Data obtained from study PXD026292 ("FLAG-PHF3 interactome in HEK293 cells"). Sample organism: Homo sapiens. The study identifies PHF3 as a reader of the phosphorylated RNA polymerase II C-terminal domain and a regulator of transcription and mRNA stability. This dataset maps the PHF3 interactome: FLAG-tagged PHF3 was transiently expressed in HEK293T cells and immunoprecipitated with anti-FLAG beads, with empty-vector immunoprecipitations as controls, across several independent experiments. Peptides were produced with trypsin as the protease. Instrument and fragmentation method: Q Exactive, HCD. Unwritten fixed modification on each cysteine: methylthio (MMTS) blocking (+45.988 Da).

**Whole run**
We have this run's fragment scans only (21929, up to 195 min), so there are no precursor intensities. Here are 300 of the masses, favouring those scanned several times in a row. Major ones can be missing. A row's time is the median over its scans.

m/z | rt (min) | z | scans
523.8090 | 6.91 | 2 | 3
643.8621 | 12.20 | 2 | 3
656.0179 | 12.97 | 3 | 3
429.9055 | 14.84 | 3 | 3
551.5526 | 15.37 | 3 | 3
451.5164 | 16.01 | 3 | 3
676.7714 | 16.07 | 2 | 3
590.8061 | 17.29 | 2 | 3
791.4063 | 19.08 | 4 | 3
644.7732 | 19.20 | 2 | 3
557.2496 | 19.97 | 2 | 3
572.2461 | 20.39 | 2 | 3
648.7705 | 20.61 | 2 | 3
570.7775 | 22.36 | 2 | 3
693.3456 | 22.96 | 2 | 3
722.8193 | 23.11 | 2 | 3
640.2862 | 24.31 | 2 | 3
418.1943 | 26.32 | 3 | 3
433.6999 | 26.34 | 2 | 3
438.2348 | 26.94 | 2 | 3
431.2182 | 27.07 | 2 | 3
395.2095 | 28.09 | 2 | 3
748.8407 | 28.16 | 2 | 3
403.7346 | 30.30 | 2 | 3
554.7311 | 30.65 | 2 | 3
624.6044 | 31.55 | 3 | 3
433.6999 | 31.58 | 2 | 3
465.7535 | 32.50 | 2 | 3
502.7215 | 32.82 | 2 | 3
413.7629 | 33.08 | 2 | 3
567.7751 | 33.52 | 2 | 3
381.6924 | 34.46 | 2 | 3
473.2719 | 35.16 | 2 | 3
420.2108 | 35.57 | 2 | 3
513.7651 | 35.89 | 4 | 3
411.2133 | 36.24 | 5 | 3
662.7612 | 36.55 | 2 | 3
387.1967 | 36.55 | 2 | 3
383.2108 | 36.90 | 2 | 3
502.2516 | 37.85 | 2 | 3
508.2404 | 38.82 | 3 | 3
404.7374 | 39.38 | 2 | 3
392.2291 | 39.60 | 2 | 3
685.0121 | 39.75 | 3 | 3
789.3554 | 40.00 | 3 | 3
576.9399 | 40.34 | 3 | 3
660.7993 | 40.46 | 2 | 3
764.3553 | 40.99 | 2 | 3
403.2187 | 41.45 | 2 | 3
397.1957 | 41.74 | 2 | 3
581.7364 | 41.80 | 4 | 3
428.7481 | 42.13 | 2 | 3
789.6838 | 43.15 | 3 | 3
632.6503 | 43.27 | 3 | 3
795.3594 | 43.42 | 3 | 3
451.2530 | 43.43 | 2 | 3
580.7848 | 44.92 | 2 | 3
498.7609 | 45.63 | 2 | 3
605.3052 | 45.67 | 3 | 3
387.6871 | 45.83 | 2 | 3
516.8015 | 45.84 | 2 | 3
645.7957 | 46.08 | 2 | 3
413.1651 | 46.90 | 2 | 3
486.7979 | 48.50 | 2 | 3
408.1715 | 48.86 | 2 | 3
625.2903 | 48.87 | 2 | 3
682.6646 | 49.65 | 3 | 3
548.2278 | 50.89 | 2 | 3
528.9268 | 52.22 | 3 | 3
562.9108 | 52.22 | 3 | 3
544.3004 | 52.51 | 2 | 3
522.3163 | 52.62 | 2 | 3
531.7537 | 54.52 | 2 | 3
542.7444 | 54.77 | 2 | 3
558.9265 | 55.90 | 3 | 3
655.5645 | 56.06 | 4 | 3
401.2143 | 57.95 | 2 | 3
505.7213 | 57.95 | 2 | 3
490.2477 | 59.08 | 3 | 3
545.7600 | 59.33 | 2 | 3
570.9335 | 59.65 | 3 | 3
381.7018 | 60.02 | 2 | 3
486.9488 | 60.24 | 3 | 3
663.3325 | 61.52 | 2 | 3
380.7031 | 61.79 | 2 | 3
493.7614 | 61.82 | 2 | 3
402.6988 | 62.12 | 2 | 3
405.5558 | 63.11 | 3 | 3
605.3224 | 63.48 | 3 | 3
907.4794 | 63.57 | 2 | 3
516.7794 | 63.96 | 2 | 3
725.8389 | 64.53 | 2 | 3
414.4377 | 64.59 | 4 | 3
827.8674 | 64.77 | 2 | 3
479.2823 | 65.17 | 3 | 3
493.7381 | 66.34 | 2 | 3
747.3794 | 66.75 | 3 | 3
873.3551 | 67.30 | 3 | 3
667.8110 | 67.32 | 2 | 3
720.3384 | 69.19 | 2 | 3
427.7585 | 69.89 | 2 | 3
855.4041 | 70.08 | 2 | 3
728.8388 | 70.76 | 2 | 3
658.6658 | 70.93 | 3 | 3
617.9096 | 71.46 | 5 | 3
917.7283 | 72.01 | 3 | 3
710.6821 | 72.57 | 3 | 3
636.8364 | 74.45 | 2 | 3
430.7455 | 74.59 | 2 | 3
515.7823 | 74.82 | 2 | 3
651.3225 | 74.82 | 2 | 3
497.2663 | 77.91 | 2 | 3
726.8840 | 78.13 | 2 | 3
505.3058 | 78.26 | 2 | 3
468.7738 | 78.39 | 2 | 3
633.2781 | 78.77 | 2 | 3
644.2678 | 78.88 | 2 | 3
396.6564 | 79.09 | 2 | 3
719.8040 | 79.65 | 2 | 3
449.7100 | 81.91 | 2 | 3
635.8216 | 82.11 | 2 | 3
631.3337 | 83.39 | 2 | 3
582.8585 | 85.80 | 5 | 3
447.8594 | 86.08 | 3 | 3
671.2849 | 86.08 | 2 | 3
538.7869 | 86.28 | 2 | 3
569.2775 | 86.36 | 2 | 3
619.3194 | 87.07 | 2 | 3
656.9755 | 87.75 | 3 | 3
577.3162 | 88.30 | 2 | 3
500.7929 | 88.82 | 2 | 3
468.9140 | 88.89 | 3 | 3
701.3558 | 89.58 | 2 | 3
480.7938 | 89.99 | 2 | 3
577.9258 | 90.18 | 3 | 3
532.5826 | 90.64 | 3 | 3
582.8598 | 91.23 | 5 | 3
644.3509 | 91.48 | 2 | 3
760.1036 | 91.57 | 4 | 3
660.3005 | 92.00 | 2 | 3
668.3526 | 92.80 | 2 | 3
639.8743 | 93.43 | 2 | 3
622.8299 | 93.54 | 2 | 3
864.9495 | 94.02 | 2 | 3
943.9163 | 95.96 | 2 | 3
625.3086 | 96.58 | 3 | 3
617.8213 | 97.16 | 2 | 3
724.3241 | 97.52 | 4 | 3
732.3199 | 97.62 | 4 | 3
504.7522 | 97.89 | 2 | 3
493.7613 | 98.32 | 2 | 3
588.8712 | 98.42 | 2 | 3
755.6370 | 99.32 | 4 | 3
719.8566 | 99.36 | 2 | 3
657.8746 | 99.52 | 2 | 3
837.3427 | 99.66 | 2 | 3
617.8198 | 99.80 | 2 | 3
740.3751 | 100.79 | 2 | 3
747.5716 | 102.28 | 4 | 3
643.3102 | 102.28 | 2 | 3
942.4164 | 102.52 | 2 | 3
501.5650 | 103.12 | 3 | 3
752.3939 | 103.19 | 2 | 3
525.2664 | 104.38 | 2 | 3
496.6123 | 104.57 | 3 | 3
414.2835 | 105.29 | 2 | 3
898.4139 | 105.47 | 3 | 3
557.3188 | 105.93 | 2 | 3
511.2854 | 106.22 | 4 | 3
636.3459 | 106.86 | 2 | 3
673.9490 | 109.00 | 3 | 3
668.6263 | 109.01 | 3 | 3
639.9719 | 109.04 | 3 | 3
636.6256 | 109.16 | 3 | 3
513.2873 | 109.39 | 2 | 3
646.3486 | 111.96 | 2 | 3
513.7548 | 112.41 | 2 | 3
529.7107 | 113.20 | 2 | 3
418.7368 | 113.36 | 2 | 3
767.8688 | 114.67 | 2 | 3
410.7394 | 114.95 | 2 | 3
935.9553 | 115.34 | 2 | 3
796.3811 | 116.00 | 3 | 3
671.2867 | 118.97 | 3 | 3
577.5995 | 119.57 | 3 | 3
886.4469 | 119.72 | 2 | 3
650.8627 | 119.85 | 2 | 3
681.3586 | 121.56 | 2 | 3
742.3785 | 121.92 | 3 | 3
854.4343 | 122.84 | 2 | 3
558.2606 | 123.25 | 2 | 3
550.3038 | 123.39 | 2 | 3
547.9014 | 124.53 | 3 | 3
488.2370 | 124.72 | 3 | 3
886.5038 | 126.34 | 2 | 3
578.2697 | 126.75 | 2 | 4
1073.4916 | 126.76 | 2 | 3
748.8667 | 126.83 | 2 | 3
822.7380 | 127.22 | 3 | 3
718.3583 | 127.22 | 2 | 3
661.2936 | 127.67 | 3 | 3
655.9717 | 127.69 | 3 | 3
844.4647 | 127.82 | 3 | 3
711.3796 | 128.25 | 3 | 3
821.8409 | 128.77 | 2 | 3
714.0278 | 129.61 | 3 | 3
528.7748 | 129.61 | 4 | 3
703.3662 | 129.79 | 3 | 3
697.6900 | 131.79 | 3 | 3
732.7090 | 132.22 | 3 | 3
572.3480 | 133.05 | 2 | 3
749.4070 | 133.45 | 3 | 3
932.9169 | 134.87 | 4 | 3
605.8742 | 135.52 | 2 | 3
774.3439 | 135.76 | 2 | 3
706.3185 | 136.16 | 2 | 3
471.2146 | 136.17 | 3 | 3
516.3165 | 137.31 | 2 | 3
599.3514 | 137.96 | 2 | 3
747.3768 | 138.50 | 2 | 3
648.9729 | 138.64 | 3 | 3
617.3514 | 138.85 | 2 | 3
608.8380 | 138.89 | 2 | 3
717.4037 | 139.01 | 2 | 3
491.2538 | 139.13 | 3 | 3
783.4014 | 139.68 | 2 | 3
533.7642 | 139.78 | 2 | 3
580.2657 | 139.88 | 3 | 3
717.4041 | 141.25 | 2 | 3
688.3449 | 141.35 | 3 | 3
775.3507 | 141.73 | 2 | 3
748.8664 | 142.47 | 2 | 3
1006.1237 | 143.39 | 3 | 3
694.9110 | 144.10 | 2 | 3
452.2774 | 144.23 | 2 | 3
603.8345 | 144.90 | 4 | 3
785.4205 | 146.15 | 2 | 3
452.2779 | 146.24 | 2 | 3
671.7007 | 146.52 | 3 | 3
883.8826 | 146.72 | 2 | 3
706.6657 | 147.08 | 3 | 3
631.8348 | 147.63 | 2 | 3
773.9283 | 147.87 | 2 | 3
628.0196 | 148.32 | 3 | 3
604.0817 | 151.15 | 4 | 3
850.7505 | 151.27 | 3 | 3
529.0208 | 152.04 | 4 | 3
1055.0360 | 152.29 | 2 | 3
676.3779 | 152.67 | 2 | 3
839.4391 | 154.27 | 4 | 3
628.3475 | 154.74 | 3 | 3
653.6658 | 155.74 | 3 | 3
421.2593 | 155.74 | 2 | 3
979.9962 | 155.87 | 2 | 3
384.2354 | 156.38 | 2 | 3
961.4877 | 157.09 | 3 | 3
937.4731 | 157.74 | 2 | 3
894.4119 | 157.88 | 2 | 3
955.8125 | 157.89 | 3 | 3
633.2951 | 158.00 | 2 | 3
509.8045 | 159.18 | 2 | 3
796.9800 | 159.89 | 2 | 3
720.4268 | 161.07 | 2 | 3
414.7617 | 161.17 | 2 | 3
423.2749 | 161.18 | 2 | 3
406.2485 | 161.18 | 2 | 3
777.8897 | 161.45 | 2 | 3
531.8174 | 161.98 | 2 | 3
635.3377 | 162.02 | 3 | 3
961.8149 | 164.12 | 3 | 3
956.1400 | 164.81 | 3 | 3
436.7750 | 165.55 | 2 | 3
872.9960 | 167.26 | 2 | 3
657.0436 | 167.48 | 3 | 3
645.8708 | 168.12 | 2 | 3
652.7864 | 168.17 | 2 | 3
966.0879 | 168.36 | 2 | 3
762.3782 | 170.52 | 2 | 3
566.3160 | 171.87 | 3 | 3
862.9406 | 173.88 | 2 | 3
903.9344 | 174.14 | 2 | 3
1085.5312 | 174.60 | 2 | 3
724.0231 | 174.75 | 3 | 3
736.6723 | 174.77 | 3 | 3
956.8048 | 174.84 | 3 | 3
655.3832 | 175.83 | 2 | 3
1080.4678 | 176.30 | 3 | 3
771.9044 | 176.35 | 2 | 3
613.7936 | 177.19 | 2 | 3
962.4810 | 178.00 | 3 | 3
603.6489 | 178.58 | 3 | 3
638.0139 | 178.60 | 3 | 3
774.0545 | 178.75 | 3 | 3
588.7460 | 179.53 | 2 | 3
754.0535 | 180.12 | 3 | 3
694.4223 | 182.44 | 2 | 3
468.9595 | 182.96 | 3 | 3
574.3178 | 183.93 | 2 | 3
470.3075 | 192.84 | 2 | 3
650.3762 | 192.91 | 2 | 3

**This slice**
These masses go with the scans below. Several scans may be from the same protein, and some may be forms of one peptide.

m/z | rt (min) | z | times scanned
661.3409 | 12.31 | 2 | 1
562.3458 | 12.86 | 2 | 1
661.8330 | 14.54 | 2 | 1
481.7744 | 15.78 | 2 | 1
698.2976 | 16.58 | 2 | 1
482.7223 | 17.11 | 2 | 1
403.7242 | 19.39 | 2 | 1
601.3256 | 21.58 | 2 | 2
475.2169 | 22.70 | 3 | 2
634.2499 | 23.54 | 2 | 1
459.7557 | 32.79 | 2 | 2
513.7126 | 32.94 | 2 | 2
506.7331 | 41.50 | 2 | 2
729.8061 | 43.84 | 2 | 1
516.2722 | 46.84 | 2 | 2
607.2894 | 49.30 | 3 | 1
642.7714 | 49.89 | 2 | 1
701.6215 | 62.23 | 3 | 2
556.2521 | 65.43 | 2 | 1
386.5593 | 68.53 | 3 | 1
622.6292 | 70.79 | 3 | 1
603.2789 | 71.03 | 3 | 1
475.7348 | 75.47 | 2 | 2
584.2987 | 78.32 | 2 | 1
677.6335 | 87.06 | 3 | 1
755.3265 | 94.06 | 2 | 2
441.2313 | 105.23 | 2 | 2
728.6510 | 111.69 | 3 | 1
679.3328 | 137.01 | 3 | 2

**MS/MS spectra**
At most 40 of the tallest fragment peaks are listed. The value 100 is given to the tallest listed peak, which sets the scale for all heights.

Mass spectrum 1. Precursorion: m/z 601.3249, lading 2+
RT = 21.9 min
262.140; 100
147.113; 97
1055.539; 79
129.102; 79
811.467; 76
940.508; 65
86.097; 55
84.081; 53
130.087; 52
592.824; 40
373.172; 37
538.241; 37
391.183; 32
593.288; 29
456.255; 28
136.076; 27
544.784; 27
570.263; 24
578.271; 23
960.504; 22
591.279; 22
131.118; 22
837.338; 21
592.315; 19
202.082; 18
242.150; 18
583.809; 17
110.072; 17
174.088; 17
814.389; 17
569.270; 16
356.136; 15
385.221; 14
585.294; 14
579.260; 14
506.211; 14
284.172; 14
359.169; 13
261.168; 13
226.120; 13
What each peak is: none
Sequence: unassigned

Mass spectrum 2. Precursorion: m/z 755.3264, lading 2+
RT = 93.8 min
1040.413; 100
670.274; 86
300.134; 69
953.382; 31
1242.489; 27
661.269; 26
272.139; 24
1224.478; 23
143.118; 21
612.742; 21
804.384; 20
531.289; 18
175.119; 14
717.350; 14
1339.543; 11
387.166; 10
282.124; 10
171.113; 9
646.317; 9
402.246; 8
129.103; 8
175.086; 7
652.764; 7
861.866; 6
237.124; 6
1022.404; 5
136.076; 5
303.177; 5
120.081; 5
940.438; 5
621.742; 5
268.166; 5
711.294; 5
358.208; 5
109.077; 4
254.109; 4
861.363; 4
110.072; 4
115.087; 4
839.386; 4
What each peak is: 143.12 a2 | 171.11 b2 | 175.12 y1 | 268.17 b3 | 272.14 internal PW(ox)-CO | 300.13 internal PW(ox) | 303.18 y2 | 387.17 internal PW(ox)S | 402.25 y3 | 531.29 y4 | 612.74 y10-H2O++ | 621.74 y10++ | 646.32 y5 | 661.27 y11-H2O++ | 670.27 y11++ | 717.35 y6 | 804.38 y7 | 953.38 y8 | 1022.40 y9-H2O | 1040.41 y9 | 1224.48 y10-H2O | 1242.49 y10 | 1339.54 y11
Sequence: GLPW(ox)SCSADEVQR (90%)
From: Heterogeneous nuclear ribonucleoprotein H (HNRNPH1, P31943)

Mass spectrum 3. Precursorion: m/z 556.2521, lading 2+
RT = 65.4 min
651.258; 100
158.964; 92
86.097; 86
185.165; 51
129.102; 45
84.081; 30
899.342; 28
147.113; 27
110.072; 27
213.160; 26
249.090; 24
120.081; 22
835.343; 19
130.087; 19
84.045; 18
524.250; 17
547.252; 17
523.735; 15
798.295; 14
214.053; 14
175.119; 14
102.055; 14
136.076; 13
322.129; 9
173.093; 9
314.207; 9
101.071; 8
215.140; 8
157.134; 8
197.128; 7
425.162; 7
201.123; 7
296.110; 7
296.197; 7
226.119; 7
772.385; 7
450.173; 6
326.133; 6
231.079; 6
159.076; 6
What each peak is: 84.05 immonium E-H2O | 86.10 immonium L/I | 102.06 immonium E | 175.12 y1 | 185.17 a2 | 197.13 internal LT-H2O | 213.16 b2 | 215.14 internal LT | 231.08 internal TM(ox)-H2O | 249.09 internal TM(ox) | 296.20 b3-H2O | 314.21 b3 | 326.13 y5++ | 425.16 y3 | 450.17 y7++ | 524.25 precursor-CH4SO++ | 651.26 y5 | 798.30 y6 | 835.34 y7-CH4SO | 899.34 y7
Sequence: VLTM(ox)PETCR (99%)
From: 26S proteasome non-ATPase regulatory subunit 1 (PSMD1, Q99460)

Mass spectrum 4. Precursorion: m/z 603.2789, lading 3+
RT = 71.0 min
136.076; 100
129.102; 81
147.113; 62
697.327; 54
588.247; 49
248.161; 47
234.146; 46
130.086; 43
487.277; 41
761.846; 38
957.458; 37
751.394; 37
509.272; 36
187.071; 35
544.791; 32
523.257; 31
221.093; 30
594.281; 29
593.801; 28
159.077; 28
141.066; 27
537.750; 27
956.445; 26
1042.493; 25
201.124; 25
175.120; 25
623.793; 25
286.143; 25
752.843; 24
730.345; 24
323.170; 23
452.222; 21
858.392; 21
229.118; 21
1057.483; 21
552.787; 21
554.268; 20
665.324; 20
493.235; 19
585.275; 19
What each peak is: 129.10 y1-H2O | 130.09 y1-NH3 | 147.11 y1 | 159.08 a2 | 187.07 b2 | 234.15 y2 | 286.14 b3 | 452.22 y4 | 523.26 y5 | 537.75 y10++ | 623.79 y12++ | 665.32 y13-CH4SO++ | 697.33 y13++ | 752.84 y14-H2O++ | 761.85 y14++
Sequence: ADVEFATHEDAVAAM(ox)SK (99%)
From: Heterogeneous nuclear ribonucleoprotein H (HNRNPH1, P31943)

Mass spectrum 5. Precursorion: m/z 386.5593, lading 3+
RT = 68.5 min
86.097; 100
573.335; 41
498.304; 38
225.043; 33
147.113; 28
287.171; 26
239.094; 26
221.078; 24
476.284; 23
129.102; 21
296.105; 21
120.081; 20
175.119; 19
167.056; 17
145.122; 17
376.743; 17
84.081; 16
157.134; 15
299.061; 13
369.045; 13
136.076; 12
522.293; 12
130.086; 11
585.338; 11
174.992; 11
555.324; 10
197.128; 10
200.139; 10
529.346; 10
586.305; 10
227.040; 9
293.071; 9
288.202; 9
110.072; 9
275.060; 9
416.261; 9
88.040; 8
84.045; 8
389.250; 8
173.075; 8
What each peak is: 86.10 immonium L/I | 88.04 immonium D | 175.12 y1 | 287.17 y5++ | 288.20 y2 | 389.25 y3 | 476.28 y4 | 498.30 b4 | 555.32 y5-H2O | 573.34 y5 | 585.34 b5
Sequence: RIDISPSTLR (99%)
From: Bcl-2-associated transcription factor 1 (BCLAF1, Q9NYF8)

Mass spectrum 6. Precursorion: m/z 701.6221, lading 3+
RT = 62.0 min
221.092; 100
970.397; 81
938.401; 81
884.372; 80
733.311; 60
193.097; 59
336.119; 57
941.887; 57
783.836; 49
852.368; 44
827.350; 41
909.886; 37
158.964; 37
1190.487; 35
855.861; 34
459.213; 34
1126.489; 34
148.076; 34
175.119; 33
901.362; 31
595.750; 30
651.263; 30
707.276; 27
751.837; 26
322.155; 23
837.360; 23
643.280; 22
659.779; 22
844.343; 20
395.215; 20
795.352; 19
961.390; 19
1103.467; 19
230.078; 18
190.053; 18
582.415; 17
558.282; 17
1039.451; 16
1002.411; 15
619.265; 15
What each peak is: 175.12 y1 | 193.10 a2 | 221.09 b2 | 230.08 internal GDG | 322.16 y2 | 336.12 b3 | 395.22 y3-CH4SO | 459.21 y3 | 558.28 y4 | 595.75 y10++ | 643.28 y5-CH4SO | 651.26 y11-NH3++ | 659.78 y11++ | 707.28 y5 | 733.31 y12++ | 751.84 y13-CH4SO++ | 783.84 y13++ | 795.35 y14-CH4SO++ | 827.35 y14++ | 837.36 y7-CH4SO | 844.34 y6 | 852.37 y16-CH4SO++ | 855.86 y15++ | 884.37 y16++ | 901.36 y7 | 909.89 y17-CH4SO++ | 938.40 y18-CH4SO++ | 941.89 y17++ | 961.39 y18-H2O++ | 970.40 y18++ | 1002.41 y8 | 1039.45 y9-CH4SO | 1126.49 y10-CH4SO | 1190.49 y10
Sequence: YGDGGSTFQSTTGHCVHM(ox)R (99%)
From: Heterogeneous nuclear ribonucleoprotein H (HNRNPH1, P31943)

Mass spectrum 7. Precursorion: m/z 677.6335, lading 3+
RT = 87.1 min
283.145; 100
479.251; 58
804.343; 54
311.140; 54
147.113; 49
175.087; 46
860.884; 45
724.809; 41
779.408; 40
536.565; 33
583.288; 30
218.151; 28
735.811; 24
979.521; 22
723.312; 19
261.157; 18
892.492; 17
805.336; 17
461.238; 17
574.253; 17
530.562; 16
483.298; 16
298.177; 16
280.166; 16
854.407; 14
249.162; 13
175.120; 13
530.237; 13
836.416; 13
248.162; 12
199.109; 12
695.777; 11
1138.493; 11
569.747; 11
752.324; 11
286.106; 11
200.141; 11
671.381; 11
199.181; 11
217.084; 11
What each peak is: 147.11 y1 | 200.14 y2-H2O | 218.15 y2 | 283.15 a2 | 311.14 b2 | 536.57 y13+++ | 583.29 y4 | 724.81 b12++ | 735.81 y12++ | 804.34 y13++ | 854.41 y7 | 860.88 y14++
Sequence: YFLHDDRDDGVDYW(ox)AK (40%)
From: Bcl-2-associated transcription factor 1 (BCLAF1, Q9NYF8), if the peptide is right

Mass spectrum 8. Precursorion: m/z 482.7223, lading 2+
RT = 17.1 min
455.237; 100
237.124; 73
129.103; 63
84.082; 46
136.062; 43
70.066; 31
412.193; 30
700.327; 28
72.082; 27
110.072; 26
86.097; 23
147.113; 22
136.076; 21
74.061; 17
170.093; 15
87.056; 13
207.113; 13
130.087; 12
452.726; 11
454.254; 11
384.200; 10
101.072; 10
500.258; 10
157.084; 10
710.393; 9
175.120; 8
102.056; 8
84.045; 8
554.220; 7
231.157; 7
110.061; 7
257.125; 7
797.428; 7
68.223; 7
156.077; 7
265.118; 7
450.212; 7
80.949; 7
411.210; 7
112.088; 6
What each peak is: 72.08 immonium V | 74.06 a1 | 84.08 immonium K-NH3 | 110.07 immonium H | 129.10 y1-H2O | 130.09 y1-NH3 | 136.08 immonium Y | 147.11 y1 | 237.12 a2 | 265.12 b2 | 700.33 y6
Sequence: TYSDDHVK (90%)
From: Exportin-T (XPOT, O43592)

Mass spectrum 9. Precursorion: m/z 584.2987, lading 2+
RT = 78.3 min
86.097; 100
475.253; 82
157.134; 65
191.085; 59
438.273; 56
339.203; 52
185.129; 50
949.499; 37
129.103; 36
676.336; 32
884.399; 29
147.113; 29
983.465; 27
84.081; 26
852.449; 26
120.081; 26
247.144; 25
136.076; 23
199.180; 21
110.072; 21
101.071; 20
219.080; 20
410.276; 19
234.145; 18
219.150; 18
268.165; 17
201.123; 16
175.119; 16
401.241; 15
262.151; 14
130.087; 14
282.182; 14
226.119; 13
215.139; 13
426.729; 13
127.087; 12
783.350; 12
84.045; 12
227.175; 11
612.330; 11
What each peak is: 84.08 immonium K-NH3 | 86.10 immonium L/I | 120.08 immonium F | 129.10 y1-H2O | 130.09 y1-NH3 | 147.11 y1 | 157.13 a2 | 185.13 b2 | 234.15 y2 | 783.35 y7 | 884.40 y8 | 983.47 y9
Sequence: AIVTTDDFASK (99%)
From: G patch domain-containing protein 1 (GPATCH1, Q9BRR8)

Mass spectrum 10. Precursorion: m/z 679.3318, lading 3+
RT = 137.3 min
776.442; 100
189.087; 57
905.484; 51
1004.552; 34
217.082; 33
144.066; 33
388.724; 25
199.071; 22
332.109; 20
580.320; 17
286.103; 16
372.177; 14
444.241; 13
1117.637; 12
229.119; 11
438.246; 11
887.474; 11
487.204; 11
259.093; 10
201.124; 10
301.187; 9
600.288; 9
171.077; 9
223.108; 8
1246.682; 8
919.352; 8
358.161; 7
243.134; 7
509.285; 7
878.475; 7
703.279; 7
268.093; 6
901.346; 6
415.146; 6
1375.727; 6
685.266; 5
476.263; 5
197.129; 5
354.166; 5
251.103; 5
What each peak is: 189.09 a2 | 197.13 internal PV | 199.07 b2-H2O | 201.12 internal DI-CO | 217.08 b2 | 229.12 internal DI | 243.13 internal IE | 259.09 internal EE | 286.10 b3-H2O | 301.19 y3 | 332.11 internal SED | 354.17 internal IEE-H2O | 358.16 internal EDI | 372.18 internal IEE | 388.72 y8++ | 415.15 b4-H2O | 438.25 y4 | 444.24 y9-H2O++ | 476.26 internal PVAAH | 487.20 internal EDIE | 509.29 y5 | 580.32 y6 | 776.44 y8 | 887.47 y9-H2O | 901.35 b8-H2O | 905.48 y9 | 919.35 b8 | 1004.55 y10 | 1117.64 y11 | 1246.68 y12 | 1375.73 y13
Sequence: DTSEDIEELVEPVAAHGPK (99%)
From: 26S proteasome non-ATPase regulatory subunit 1 (PSMD1, Q99460)

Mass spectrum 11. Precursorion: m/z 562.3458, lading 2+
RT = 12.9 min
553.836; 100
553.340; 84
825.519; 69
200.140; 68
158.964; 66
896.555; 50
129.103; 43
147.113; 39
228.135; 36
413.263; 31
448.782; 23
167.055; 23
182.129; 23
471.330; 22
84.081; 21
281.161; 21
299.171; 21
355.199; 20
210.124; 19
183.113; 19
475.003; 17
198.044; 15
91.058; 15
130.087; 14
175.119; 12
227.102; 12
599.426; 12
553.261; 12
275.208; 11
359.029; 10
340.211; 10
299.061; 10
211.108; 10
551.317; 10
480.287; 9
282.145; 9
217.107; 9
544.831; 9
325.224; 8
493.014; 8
What each peak is: 84.08 immonium K-NH3 | 129.10 y1-H2O | 130.09 y1-NH3 | 147.11 y1 | 200.14 a2 | 210.12 b2-H2O | 211.11 b2-NH3 | 227.10 internal PE | 228.14 b2 | 275.21 y2 | 281.16 b3-H2O | 282.15 b3-NH3 | 299.17 b3 | 325.22 internal KPV | 355.20 internal PEK | 413.26 y7++ | 448.78 y8++ | 471.33 y4 | 480.29 b9-H2O++ | 551.32 internal PEKPV | 553.34 precursor-H2O++ | 553.84 precursor-NH3++ | 599.43 y5 | 825.52 y7 | 896.56 y8
Sequence: QVAPEKPVKK (99%)
From: Activated RNA polymerase II transcriptional coactivator p15 (SUB1, P53999)

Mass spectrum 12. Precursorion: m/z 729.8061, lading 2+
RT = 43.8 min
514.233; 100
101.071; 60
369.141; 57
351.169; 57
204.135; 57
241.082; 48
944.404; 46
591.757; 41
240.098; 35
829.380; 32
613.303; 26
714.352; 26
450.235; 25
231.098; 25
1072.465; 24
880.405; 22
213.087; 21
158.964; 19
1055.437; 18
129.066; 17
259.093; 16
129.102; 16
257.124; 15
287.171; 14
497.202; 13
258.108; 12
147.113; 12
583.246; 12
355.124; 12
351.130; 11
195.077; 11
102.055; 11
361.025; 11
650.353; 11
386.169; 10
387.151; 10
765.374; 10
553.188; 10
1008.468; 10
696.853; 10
What each peak is: 101.07 immonium Q | 102.06 a1 | 129.10 y1-H2O | 147.11 y1 | 204.14 y2 | 231.10 a2 | 240.10 internal EQ-H2O | 241.08 b2-H2O | 257.12 internal QQ | 258.11 internal EQ | 259.09 b2 | 287.17 y3-CH4SO | 351.17 y3 | 369.14 b3-H2O | 386.17 internal EQQ | 387.15 b3 | 450.24 y4-CH4SO | 497.20 b4-H2O | 514.23 y4 | 591.76 y10-H2O++ | 613.30 y5 | 650.35 y6-CH4SO | 714.35 y6 | 765.37 y7-CH4SO | 829.38 y7 | 880.41 y8-CH4SO | 944.40 y8 | 1008.47 y9-CH4SO | 1055.44 y9-NH3 | 1072.47 y9
Sequence: EEQQDDTVYM(ox)GK (99%)
From: Dynactin subunit 1 (DCTN1, Q14203)

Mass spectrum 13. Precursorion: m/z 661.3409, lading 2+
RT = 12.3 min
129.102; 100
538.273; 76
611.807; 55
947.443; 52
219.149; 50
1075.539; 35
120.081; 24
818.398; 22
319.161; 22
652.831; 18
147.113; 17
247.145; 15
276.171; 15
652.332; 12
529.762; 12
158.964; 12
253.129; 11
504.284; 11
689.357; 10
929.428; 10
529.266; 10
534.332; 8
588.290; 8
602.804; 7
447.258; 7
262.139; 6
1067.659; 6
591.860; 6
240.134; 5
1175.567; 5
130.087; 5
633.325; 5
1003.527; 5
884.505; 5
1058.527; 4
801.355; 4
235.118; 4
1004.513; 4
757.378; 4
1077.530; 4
What each peak is: 120.08 immonium F | 129.10 y1-H2O | 130.09 y1-NH3 | 147.11 y1 | 219.15 a2 | 247.15 b2 | 262.14 y2 | 276.17 internal FK | 319.16 y3 | 447.26 y4 | 504.28 b4 | 529.27 y9-H2O++ | 529.76 y9-NH3++ | 538.27 y9++ | 588.29 b10++ | 602.80 y10-H2O++ | 611.81 y10++ | 633.33 b5 | 652.33 precursor-H2O++ | 652.83 precursor-NH3++ | 689.36 y6 | 818.40 y7 | 929.43 y8-H2O | 947.44 y8 | 1003.53 b8 | 1075.54 y9 | 1175.57 b10
Sequence: VFKEENQKGDK (99%)
From: Bcl-2-associated transcription factor 1 (BCLAF1, Q9NYF8)

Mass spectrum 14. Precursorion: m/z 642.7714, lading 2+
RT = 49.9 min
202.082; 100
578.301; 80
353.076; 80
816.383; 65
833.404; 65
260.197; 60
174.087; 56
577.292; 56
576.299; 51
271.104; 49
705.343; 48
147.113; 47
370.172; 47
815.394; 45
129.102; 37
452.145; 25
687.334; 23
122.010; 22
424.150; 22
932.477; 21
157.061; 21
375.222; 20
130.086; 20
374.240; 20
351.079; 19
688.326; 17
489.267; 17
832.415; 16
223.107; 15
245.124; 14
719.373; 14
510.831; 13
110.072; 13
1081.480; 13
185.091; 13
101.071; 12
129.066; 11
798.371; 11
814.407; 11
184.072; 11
What each peak is: none
Sequence: no confident match
Part of the spectrum fits: NSCVQQSDNLK/2 at m/z 641.28, with 147.11 y1 | 202.08 b2 | 260.20 y2 | 351.08 b3 | 374.24 y3 | 489.27 y4 | 576.30 y5 | 832.42 y7

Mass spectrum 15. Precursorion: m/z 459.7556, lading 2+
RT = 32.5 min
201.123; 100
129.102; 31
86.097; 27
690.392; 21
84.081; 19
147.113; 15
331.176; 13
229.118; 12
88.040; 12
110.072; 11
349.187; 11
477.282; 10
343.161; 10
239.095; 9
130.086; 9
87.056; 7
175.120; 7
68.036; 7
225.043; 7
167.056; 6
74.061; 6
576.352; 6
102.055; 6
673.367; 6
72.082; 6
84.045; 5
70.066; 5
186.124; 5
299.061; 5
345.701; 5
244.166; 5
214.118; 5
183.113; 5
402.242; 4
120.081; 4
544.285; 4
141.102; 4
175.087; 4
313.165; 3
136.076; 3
What each peak is: 70.07 immonium P | 72.08 immonium V | 84.08 immonium K-NH3 | 129.10 y1-H2O | 130.09 y1-NH3 | 147.11 y1 | 343.16 b4 | 477.28 y4 | 576.35 y5
Sequence: SSPAVSRSK (90%)
From: DENN domain-containing protein 4C (DENND4C, Q5VZ89)

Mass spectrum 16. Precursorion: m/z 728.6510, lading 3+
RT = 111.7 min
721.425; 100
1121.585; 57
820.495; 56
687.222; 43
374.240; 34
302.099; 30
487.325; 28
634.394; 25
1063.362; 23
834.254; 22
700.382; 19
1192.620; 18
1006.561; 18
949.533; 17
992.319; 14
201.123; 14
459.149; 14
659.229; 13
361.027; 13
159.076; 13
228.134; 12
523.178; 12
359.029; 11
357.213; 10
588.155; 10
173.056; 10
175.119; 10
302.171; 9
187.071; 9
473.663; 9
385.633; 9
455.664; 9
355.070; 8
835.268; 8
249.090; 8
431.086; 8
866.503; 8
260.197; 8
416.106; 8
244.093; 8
What each peak is: none
Sequence: no confident match

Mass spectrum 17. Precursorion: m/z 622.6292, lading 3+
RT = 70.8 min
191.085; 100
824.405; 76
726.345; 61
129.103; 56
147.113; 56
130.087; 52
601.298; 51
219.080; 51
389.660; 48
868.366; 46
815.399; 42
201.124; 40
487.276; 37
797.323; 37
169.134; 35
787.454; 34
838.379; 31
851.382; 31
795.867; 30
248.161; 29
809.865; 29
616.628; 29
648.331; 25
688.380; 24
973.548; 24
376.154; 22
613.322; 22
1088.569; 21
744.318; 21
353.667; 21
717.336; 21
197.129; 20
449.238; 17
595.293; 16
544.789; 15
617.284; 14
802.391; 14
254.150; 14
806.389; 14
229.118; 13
What each peak is: 129.10 y1-H2O | 130.09 y1-NH3 | 147.11 y1 | 169.13 internal PV-CO | 191.09 a2 | 197.13 internal PV | 201.12 internal SL | 219.08 b2 | 248.16 y2 | 487.28 y9++ | 544.79 y10++ | 601.30 precursor-CH4SO+++ | 616.63 precursor-H2O+++ | 717.34 y13-H2O++ | 726.35 y13++ | 744.32 b14-H2O++ | 809.87 b15++ | 815.40 y15-H2O++ | 824.41 y15++ | 851.38 b16-H2O++ | 973.55 y9 | 1088.57 y10
Sequence: M(ox)APVPLDDSNRPASLTK, carrying a calcium ion in place of two protons (+37.947 Da) at an undetermined site (40%)
From: Bcl-2-associated transcription factor 1 (BCLAF1, Q9NYF8), if the peptide is right

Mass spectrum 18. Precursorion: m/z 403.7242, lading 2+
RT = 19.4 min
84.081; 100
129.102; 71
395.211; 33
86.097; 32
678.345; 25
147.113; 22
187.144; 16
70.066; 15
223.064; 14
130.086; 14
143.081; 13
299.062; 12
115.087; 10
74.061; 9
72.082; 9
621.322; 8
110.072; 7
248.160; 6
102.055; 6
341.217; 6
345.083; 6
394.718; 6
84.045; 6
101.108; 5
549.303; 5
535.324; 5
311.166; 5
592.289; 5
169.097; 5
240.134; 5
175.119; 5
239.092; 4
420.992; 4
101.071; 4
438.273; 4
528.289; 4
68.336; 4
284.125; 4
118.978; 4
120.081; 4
What each peak is: 70.07 immonium P | 74.06 immonium T | 84.05 immonium E-H2O | 84.08 immonium K-NH3 | 101.11 a1 | 102.06 immonium E | 120.08 immonium F | 129.10 y1-H2O | 130.09 y1-NH3 | 147.11 y1 | 169.10 b2-NH3 | 248.16 y2 | 284.13 internal GPE | 311.17 y5++ | 394.72 precursor-H2O++ | 395.21 precursor-NH3++ | 621.32 y5 | 678.35 y6
Sequence: KGPEFTK (98%)
From: Regulation of nuclear pre-mRNA domain-containing protein 1A (RPRD1A, Q96P16)

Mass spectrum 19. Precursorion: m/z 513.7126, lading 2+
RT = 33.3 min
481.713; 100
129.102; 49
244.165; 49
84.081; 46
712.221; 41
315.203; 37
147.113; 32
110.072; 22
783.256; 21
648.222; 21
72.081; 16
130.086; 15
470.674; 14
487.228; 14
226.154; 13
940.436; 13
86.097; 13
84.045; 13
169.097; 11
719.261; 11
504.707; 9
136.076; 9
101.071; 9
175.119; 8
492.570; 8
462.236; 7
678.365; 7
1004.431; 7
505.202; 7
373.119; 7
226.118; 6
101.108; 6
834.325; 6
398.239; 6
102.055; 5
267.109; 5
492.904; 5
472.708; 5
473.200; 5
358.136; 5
What each peak is: none
Sequence: none found

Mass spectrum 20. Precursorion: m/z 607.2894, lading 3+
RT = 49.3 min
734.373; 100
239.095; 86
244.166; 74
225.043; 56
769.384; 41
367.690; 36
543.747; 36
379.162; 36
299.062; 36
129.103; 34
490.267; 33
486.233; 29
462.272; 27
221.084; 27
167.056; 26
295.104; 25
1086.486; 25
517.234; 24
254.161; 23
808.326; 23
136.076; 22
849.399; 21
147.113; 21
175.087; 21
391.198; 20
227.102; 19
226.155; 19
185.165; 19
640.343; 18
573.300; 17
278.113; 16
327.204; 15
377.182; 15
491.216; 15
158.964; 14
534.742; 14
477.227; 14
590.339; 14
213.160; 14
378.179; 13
What each peak is: 129.10 y1-H2O | 136.08 immonium Y | 147.11 y1 | 226.16 y2-H2O | 227.10 internal PE | 244.17 y2 | 254.16 b2 | 327.20 y3-H2O | 367.69 y6++ | 477.23 b7-H2O++ | 486.23 b7++ | 490.27 y4-H2O | 491.22 internal PEYT | 517.23 y8-H2O++ | 534.74 b8-H2O++ | 543.75 b8++ | 640.34 b5 | 734.37 y6 | 769.38 b6 | 849.40 y7 | 1086.49 b8
Sequence: RPKEEEW(ox)DPEYTPK (90%)
From: Bcl-2-associated transcription factor 1 (BCLAF1, Q9NYF8)

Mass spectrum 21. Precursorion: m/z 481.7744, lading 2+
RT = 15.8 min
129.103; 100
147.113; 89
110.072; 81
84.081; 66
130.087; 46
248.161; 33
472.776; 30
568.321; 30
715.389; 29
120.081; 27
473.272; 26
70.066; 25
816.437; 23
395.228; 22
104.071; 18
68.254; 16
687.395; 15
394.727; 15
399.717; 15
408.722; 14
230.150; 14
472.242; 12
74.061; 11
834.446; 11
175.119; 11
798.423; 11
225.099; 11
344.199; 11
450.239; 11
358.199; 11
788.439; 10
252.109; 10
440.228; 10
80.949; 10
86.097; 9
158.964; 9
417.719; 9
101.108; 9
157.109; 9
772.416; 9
What each peak is: 70.07 immonium P | 74.06 immonium T | 84.08 immonium K-NH3 | 101.11 immonium K | 120.08 immonium F | 129.10 y1-H2O | 130.09 y1-NH3 | 147.11 y1 | 230.15 y2-H2O | 248.16 y2 | 358.20 b6++ | 395.23 y3 | 399.72 b7-H2O++ | 408.72 b7++ | 568.32 b5 | 687.40 a6 | 715.39 b6 | 788.44 a7 | 798.42 b7-H2O | 816.44 b7
Sequence: RKGPEFTK (90%)
From: Regulation of nuclear pre-mRNA domain-containing protein 1A (RPRD1A, Q96P16)

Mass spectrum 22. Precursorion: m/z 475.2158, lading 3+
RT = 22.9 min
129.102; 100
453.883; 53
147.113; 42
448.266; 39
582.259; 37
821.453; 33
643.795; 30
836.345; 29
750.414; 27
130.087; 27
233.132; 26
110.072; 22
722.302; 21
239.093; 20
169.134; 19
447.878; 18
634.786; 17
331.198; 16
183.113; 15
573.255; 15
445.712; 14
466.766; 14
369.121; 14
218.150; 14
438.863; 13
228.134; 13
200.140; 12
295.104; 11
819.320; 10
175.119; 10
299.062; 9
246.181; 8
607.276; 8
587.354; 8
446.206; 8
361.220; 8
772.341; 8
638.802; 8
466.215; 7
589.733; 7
What each peak is: 110.07 immonium H | 129.10 y1-H2O | 130.09 y1-NH3 | 147.11 y1 | 233.13 a2 | 246.18 y2 | 445.71 y7++ | 453.88 precursor-CH4SO+++ | 573.26 y10-H2O++ | 582.26 y10++ | 589.73 b10++ | 638.80 y11++
Sequence: M(ox)IASDSHRPEVK plus a calcium ion in place of two protons (+37.947 Da), site not determined (40%)
From: Bcl-2-associated transcription factor 1 (BCLAF1, Q9NYF8), if the peptide is right

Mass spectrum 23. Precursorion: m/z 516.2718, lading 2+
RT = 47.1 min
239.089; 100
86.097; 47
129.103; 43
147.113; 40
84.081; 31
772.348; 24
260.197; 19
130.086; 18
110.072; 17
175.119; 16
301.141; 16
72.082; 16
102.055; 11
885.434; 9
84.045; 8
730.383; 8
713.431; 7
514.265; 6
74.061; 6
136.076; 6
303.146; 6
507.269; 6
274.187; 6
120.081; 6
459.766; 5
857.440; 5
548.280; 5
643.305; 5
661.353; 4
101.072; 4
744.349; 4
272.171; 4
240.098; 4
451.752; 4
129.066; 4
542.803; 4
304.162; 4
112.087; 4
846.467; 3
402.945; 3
What each peak is: 84.05 immonium E-H2O | 84.08 immonium K-NH3 | 86.10 immonium L/I | 102.06 a1 | 112.09 immonium R-NH3 | 129.10 y1-H2O | 130.09 y1-NH3 | 147.11 y1 | 260.20 y2 | 451.75 y7++ | 507.27 precursor-H2O++ | 514.27 b4 | 643.31 b5 | 744.35 a6 | 772.35 b6 | 857.44 a7 | 885.43 b7
Sequence: ERLDEELK (95%)
From: Mitochondrial import inner membrane translocase subunit TIM16 (PAM16, Q9Y3D7) (or a close relative)

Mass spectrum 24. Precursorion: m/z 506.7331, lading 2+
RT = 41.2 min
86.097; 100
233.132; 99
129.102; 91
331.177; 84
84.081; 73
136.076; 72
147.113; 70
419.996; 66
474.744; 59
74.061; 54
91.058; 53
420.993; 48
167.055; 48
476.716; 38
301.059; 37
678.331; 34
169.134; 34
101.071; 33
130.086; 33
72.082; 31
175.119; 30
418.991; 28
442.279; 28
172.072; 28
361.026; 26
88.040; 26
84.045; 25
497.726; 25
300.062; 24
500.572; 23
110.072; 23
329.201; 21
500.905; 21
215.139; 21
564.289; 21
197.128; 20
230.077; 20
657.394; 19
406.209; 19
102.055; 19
What each peak is: 84.05 immonium Q-NH3 | 101.07 immonium Q | 136.08 immonium Y | 172.07 b2 | 175.12 y1 | 497.73 precursor-H2O++ | 564.29 y4 | 678.33 y5
Sequence: GNYNQNFR (90%)
From: Heterogeneous nuclear ribonucleoprotein U (HNRNPU, Q00839)

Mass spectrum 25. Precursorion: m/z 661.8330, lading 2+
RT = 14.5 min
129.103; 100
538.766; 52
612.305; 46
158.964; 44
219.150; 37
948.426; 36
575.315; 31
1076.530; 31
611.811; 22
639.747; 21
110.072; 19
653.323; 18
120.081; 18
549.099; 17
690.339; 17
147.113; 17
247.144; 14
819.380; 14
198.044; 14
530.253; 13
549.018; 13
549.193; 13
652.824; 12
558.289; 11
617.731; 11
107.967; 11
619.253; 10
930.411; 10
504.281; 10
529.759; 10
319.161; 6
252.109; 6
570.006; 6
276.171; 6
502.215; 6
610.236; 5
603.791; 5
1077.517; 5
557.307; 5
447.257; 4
Relative to scan 13, the neutral mass is about 0.98 Da heavier. Recurring here: scan 13's b2, b4, y1, y3 and y4. Shifted by that mass, divided by the ion's charge: that scan's y6 to 690.34, y7 to 819.38, y8 to 948.43, y9 to 1076.53, y9++ to 538.77.
What each peak is: 120.08 immonium F | 129.10 y1-H2O | 147.11 y1 | 219.15 a2 | 247.14 b2 | 276.17 internal FK | 319.16 y3 | 447.26 y4 | 502.22 internal KEEN(deam) | 504.28 b4 | 529.76 y9-H2O++ | 530.25 y9-NH3++ | 538.77 y9++ | 557.31 y5-H2O | 558.29 y5-NH3 | 575.32 y5 | 603.79 y10-NH3++ | 612.31 y10++ | 652.82 precursor-H2O++ | 653.32 precursor-NH3++ | 690.34 y6 | 819.38 y7 | 930.41 y8-H2O | 948.43 y8 | 1076.53 y9
Sequence: VFKEEN(deam)QKGDK (99%)
From: Bcl-2-associated transcription factor 1 (BCLAF1, Q9NYF8)

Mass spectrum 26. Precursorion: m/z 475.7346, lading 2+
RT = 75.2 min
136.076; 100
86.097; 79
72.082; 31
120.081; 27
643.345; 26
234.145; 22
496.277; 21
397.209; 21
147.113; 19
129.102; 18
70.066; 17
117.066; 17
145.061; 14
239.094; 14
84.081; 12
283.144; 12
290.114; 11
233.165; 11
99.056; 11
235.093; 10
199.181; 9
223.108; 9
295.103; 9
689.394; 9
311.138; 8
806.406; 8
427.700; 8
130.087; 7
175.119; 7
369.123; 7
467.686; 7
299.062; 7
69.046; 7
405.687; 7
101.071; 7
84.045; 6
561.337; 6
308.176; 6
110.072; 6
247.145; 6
What each peak is: 72.08 immonium V | 84.08 immonium K-NH3 | 117.07 a2 | 120.08 immonium F | 129.10 y1-H2O | 130.09 y1-NH3 | 136.08 immonium Y | 145.06 b2 | 147.11 y1 | 234.15 y2 | 247.15 internal FV | 283.14 internal YF-CO | 290.11 b3-H2O | 311.14 internal YF | 397.21 y3 | 496.28 y4 | 643.35 y5 | 806.41 y6
Sequence: GSYFVYSK (99%)

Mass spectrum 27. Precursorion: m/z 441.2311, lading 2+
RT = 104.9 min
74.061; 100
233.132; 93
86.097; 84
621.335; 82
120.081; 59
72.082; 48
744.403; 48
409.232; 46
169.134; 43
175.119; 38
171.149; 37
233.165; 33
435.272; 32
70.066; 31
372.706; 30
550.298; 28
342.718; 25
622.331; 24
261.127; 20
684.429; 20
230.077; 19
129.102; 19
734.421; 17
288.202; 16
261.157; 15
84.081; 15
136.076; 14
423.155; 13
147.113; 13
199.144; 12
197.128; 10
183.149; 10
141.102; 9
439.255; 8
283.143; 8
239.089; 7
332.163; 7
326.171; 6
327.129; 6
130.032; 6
What each peak is: 86.10 immonium L/I | 120.08 immonium F | 175.12 y1 | 197.13 b2-CH4SO | 233.13 a2 | 233.17 internal FL-CO | 261.13 b2 | 261.16 internal FL | 288.20 y2 | 332.16 b3 | 409.23 precursor-CH4SO++ | 435.27 y3 | 550.30 y4 | 621.34 y5 | 734.42 y6
Sequence: M(ox)LADFLR (99%)
From: Regulation of nuclear pre-mRNA domain-containing protein 1A (RPRD1A, Q96P16) (or a close relative)

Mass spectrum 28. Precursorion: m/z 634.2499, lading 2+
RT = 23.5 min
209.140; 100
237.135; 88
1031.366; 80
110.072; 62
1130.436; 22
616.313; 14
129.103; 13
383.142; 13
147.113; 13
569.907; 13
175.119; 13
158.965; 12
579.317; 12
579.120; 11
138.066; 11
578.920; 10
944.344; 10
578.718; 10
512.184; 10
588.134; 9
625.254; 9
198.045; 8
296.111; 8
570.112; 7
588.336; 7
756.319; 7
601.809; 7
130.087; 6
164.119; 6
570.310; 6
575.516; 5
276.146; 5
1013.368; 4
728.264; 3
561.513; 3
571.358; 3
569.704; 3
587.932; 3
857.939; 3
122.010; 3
What each peak is: 110.07 immonium H | 129.10 y1-H2O | 130.09 y1-NH3 | 147.11 y1 | 209.14 a2 | 237.14 b2 | 296.11 y2 | 383.14 y3 | 512.18 y4 | 625.25 precursor-H2O++ | 728.26 y6 | 756.32 b7 | 944.34 y8 | 1013.37 y9-H2O | 1031.37 y9 | 1130.44 y10
Sequence: HVSSETDESCK (99%)
From: Regulation of nuclear pre-mRNA domain-containing protein 1A (RPRD1A, Q96P16)

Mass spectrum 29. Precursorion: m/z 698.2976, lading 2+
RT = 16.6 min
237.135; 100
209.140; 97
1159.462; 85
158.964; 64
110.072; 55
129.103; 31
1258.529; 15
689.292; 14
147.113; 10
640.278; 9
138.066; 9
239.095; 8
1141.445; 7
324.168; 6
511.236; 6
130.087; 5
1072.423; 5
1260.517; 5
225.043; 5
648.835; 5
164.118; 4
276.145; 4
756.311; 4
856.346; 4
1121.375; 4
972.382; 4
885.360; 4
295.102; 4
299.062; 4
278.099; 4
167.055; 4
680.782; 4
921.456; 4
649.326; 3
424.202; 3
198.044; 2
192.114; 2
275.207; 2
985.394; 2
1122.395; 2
Compared with scan 28, this peptide measures about 128.10 Da heavier. The peaks in common include scan 28's b2, b7 and y1. Shifted by that mass: that scan's y2 to 424.20 (y3 here), y3 to 511.24 (y4 here), y4 to 640.28 (y5 here), y6 to 856.35 (y7 here), y8 to 1072.42 (y9 here).
What each peak is: 110.07 immonium H | 129.10 y1-H2O | 130.09 y1-NH3 | 147.11 y1 | 209.14 a2 | 237.14 b2 | 275.21 y2 | 278.10 internal CK | 324.17 b3 | 424.20 y3 | 511.24 y4 | 640.28 y5 | 689.29 precursor-H2O++ | 756.31 b7 | 856.35 y7 | 885.36 b8 | 972.38 b9 | 985.39 y8 | 1072.42 y9 | 1121.38 b10 | 1141.45 y10-H2O | 1159.46 y10 | 1258.53 y11
Sequence: HVSSETDESCKK (99%)
From: Regulation of nuclear pre-mRNA domain-containing protein 1A (RPRD1A, Q96P16)

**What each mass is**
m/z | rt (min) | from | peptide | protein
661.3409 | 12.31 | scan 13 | VFKEENQKGDK | BCLAF1
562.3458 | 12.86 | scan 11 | QVAPEKPVKK | SUB1
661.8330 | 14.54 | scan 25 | VFKEEN(deam)QKGDK | BCLAF1
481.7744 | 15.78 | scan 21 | RKGPEFTK | RPRD1A
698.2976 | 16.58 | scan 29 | HVSSETDESCKK | RPRD1A
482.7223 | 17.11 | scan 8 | TYSDDHVK | XPOT
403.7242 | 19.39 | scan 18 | KGPEFTK | RPRD1A
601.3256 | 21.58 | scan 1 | unlabelled | -
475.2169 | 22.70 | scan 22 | M(ox)IASDSHRPEVK, carrying a calcium ion in place of two protons (+37.947 Da) at an undetermined site (only a guess) | BCLAF1, if the peptide is right
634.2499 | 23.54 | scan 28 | HVSSETDESCK | RPRD1A
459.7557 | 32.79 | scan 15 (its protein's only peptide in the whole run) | SSPAVSRSK | DENND4C (rests on one peptide)
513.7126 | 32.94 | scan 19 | unlabelled | -
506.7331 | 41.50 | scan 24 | GNYNQNFR | HNRNPU
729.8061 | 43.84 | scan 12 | EEQQDDTVYM(ox)GK | DCTN1
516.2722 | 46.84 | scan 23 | ERLDEELK | PAM16 (or a close relative)
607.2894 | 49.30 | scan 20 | RPKEEEW(ox)DPEYTPK | BCLAF1
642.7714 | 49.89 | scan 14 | unlabelled | -
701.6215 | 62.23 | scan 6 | YGDGGSTFQSTTGHCVHM(ox)R | HNRNPH1
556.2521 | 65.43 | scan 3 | VLTM(ox)PETCR | PSMD1
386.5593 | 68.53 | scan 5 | RIDISPSTLR | BCLAF1
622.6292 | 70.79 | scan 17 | M(ox)APVPLDDSNRPASLTK with a calcium ion in place of two protons (+37.947 Da) (unlocalised) (only a guess) | BCLAF1, if the peptide is right
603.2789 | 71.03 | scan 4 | ADVEFATHEDAVAAM(ox)SK | HNRNPH1
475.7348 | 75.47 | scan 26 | GSYFVYSK | -
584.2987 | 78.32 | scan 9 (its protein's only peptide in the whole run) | AIVTTDDFASK | GPATCH1 (rests on one peptide)
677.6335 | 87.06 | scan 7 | YFLHDDRDDGVDYW(ox)AK (only a guess) | BCLAF1, if the peptide is right
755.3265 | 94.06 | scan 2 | GLPW(ox)SCSADEVQR | HNRNPH1
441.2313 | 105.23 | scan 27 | M(ox)LADFLR | RPRD1A (or a close relative)
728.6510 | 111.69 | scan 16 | unlabelled | -
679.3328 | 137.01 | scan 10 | DTSEDIEELVEPVAAHGPK | PSMD1

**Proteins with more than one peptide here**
- Scans 2, 4 and 6: 3 peptides of Heterogeneous nuclear ribonucleoprotein H (HNRNPH1, P31943). These scans cover residues 17-29, 276-294 and 331-347 of its 449 residues.
- Scans 3 and 10: 2 peptides of 26S proteasome non-ATPase regulatory subunit 1 (PSMD1, Q99460). These scans cover residues 891-899 and 916-934 of its 953 residues.
- Scans 5, 13, 20 and 25: 3 peptides of Bcl-2-associated transcription factor 1 (BCLAF1, Q9NYF8). These scans cover residues 654-663, 674-684 and 829-842 of its 920 residues. Scans 7, 17 and 22 may belong here too.
- Scans 18, 21, 27, 28 and 29: 5 peptides of Regulation of nuclear pre-mRNA domain-containing protein 1A (RPRD1A, Q96P16). These scans cover residues 72-79, 91-102 and 243-249 of its 312 residues. 1 of the peptides could also come from a close relative.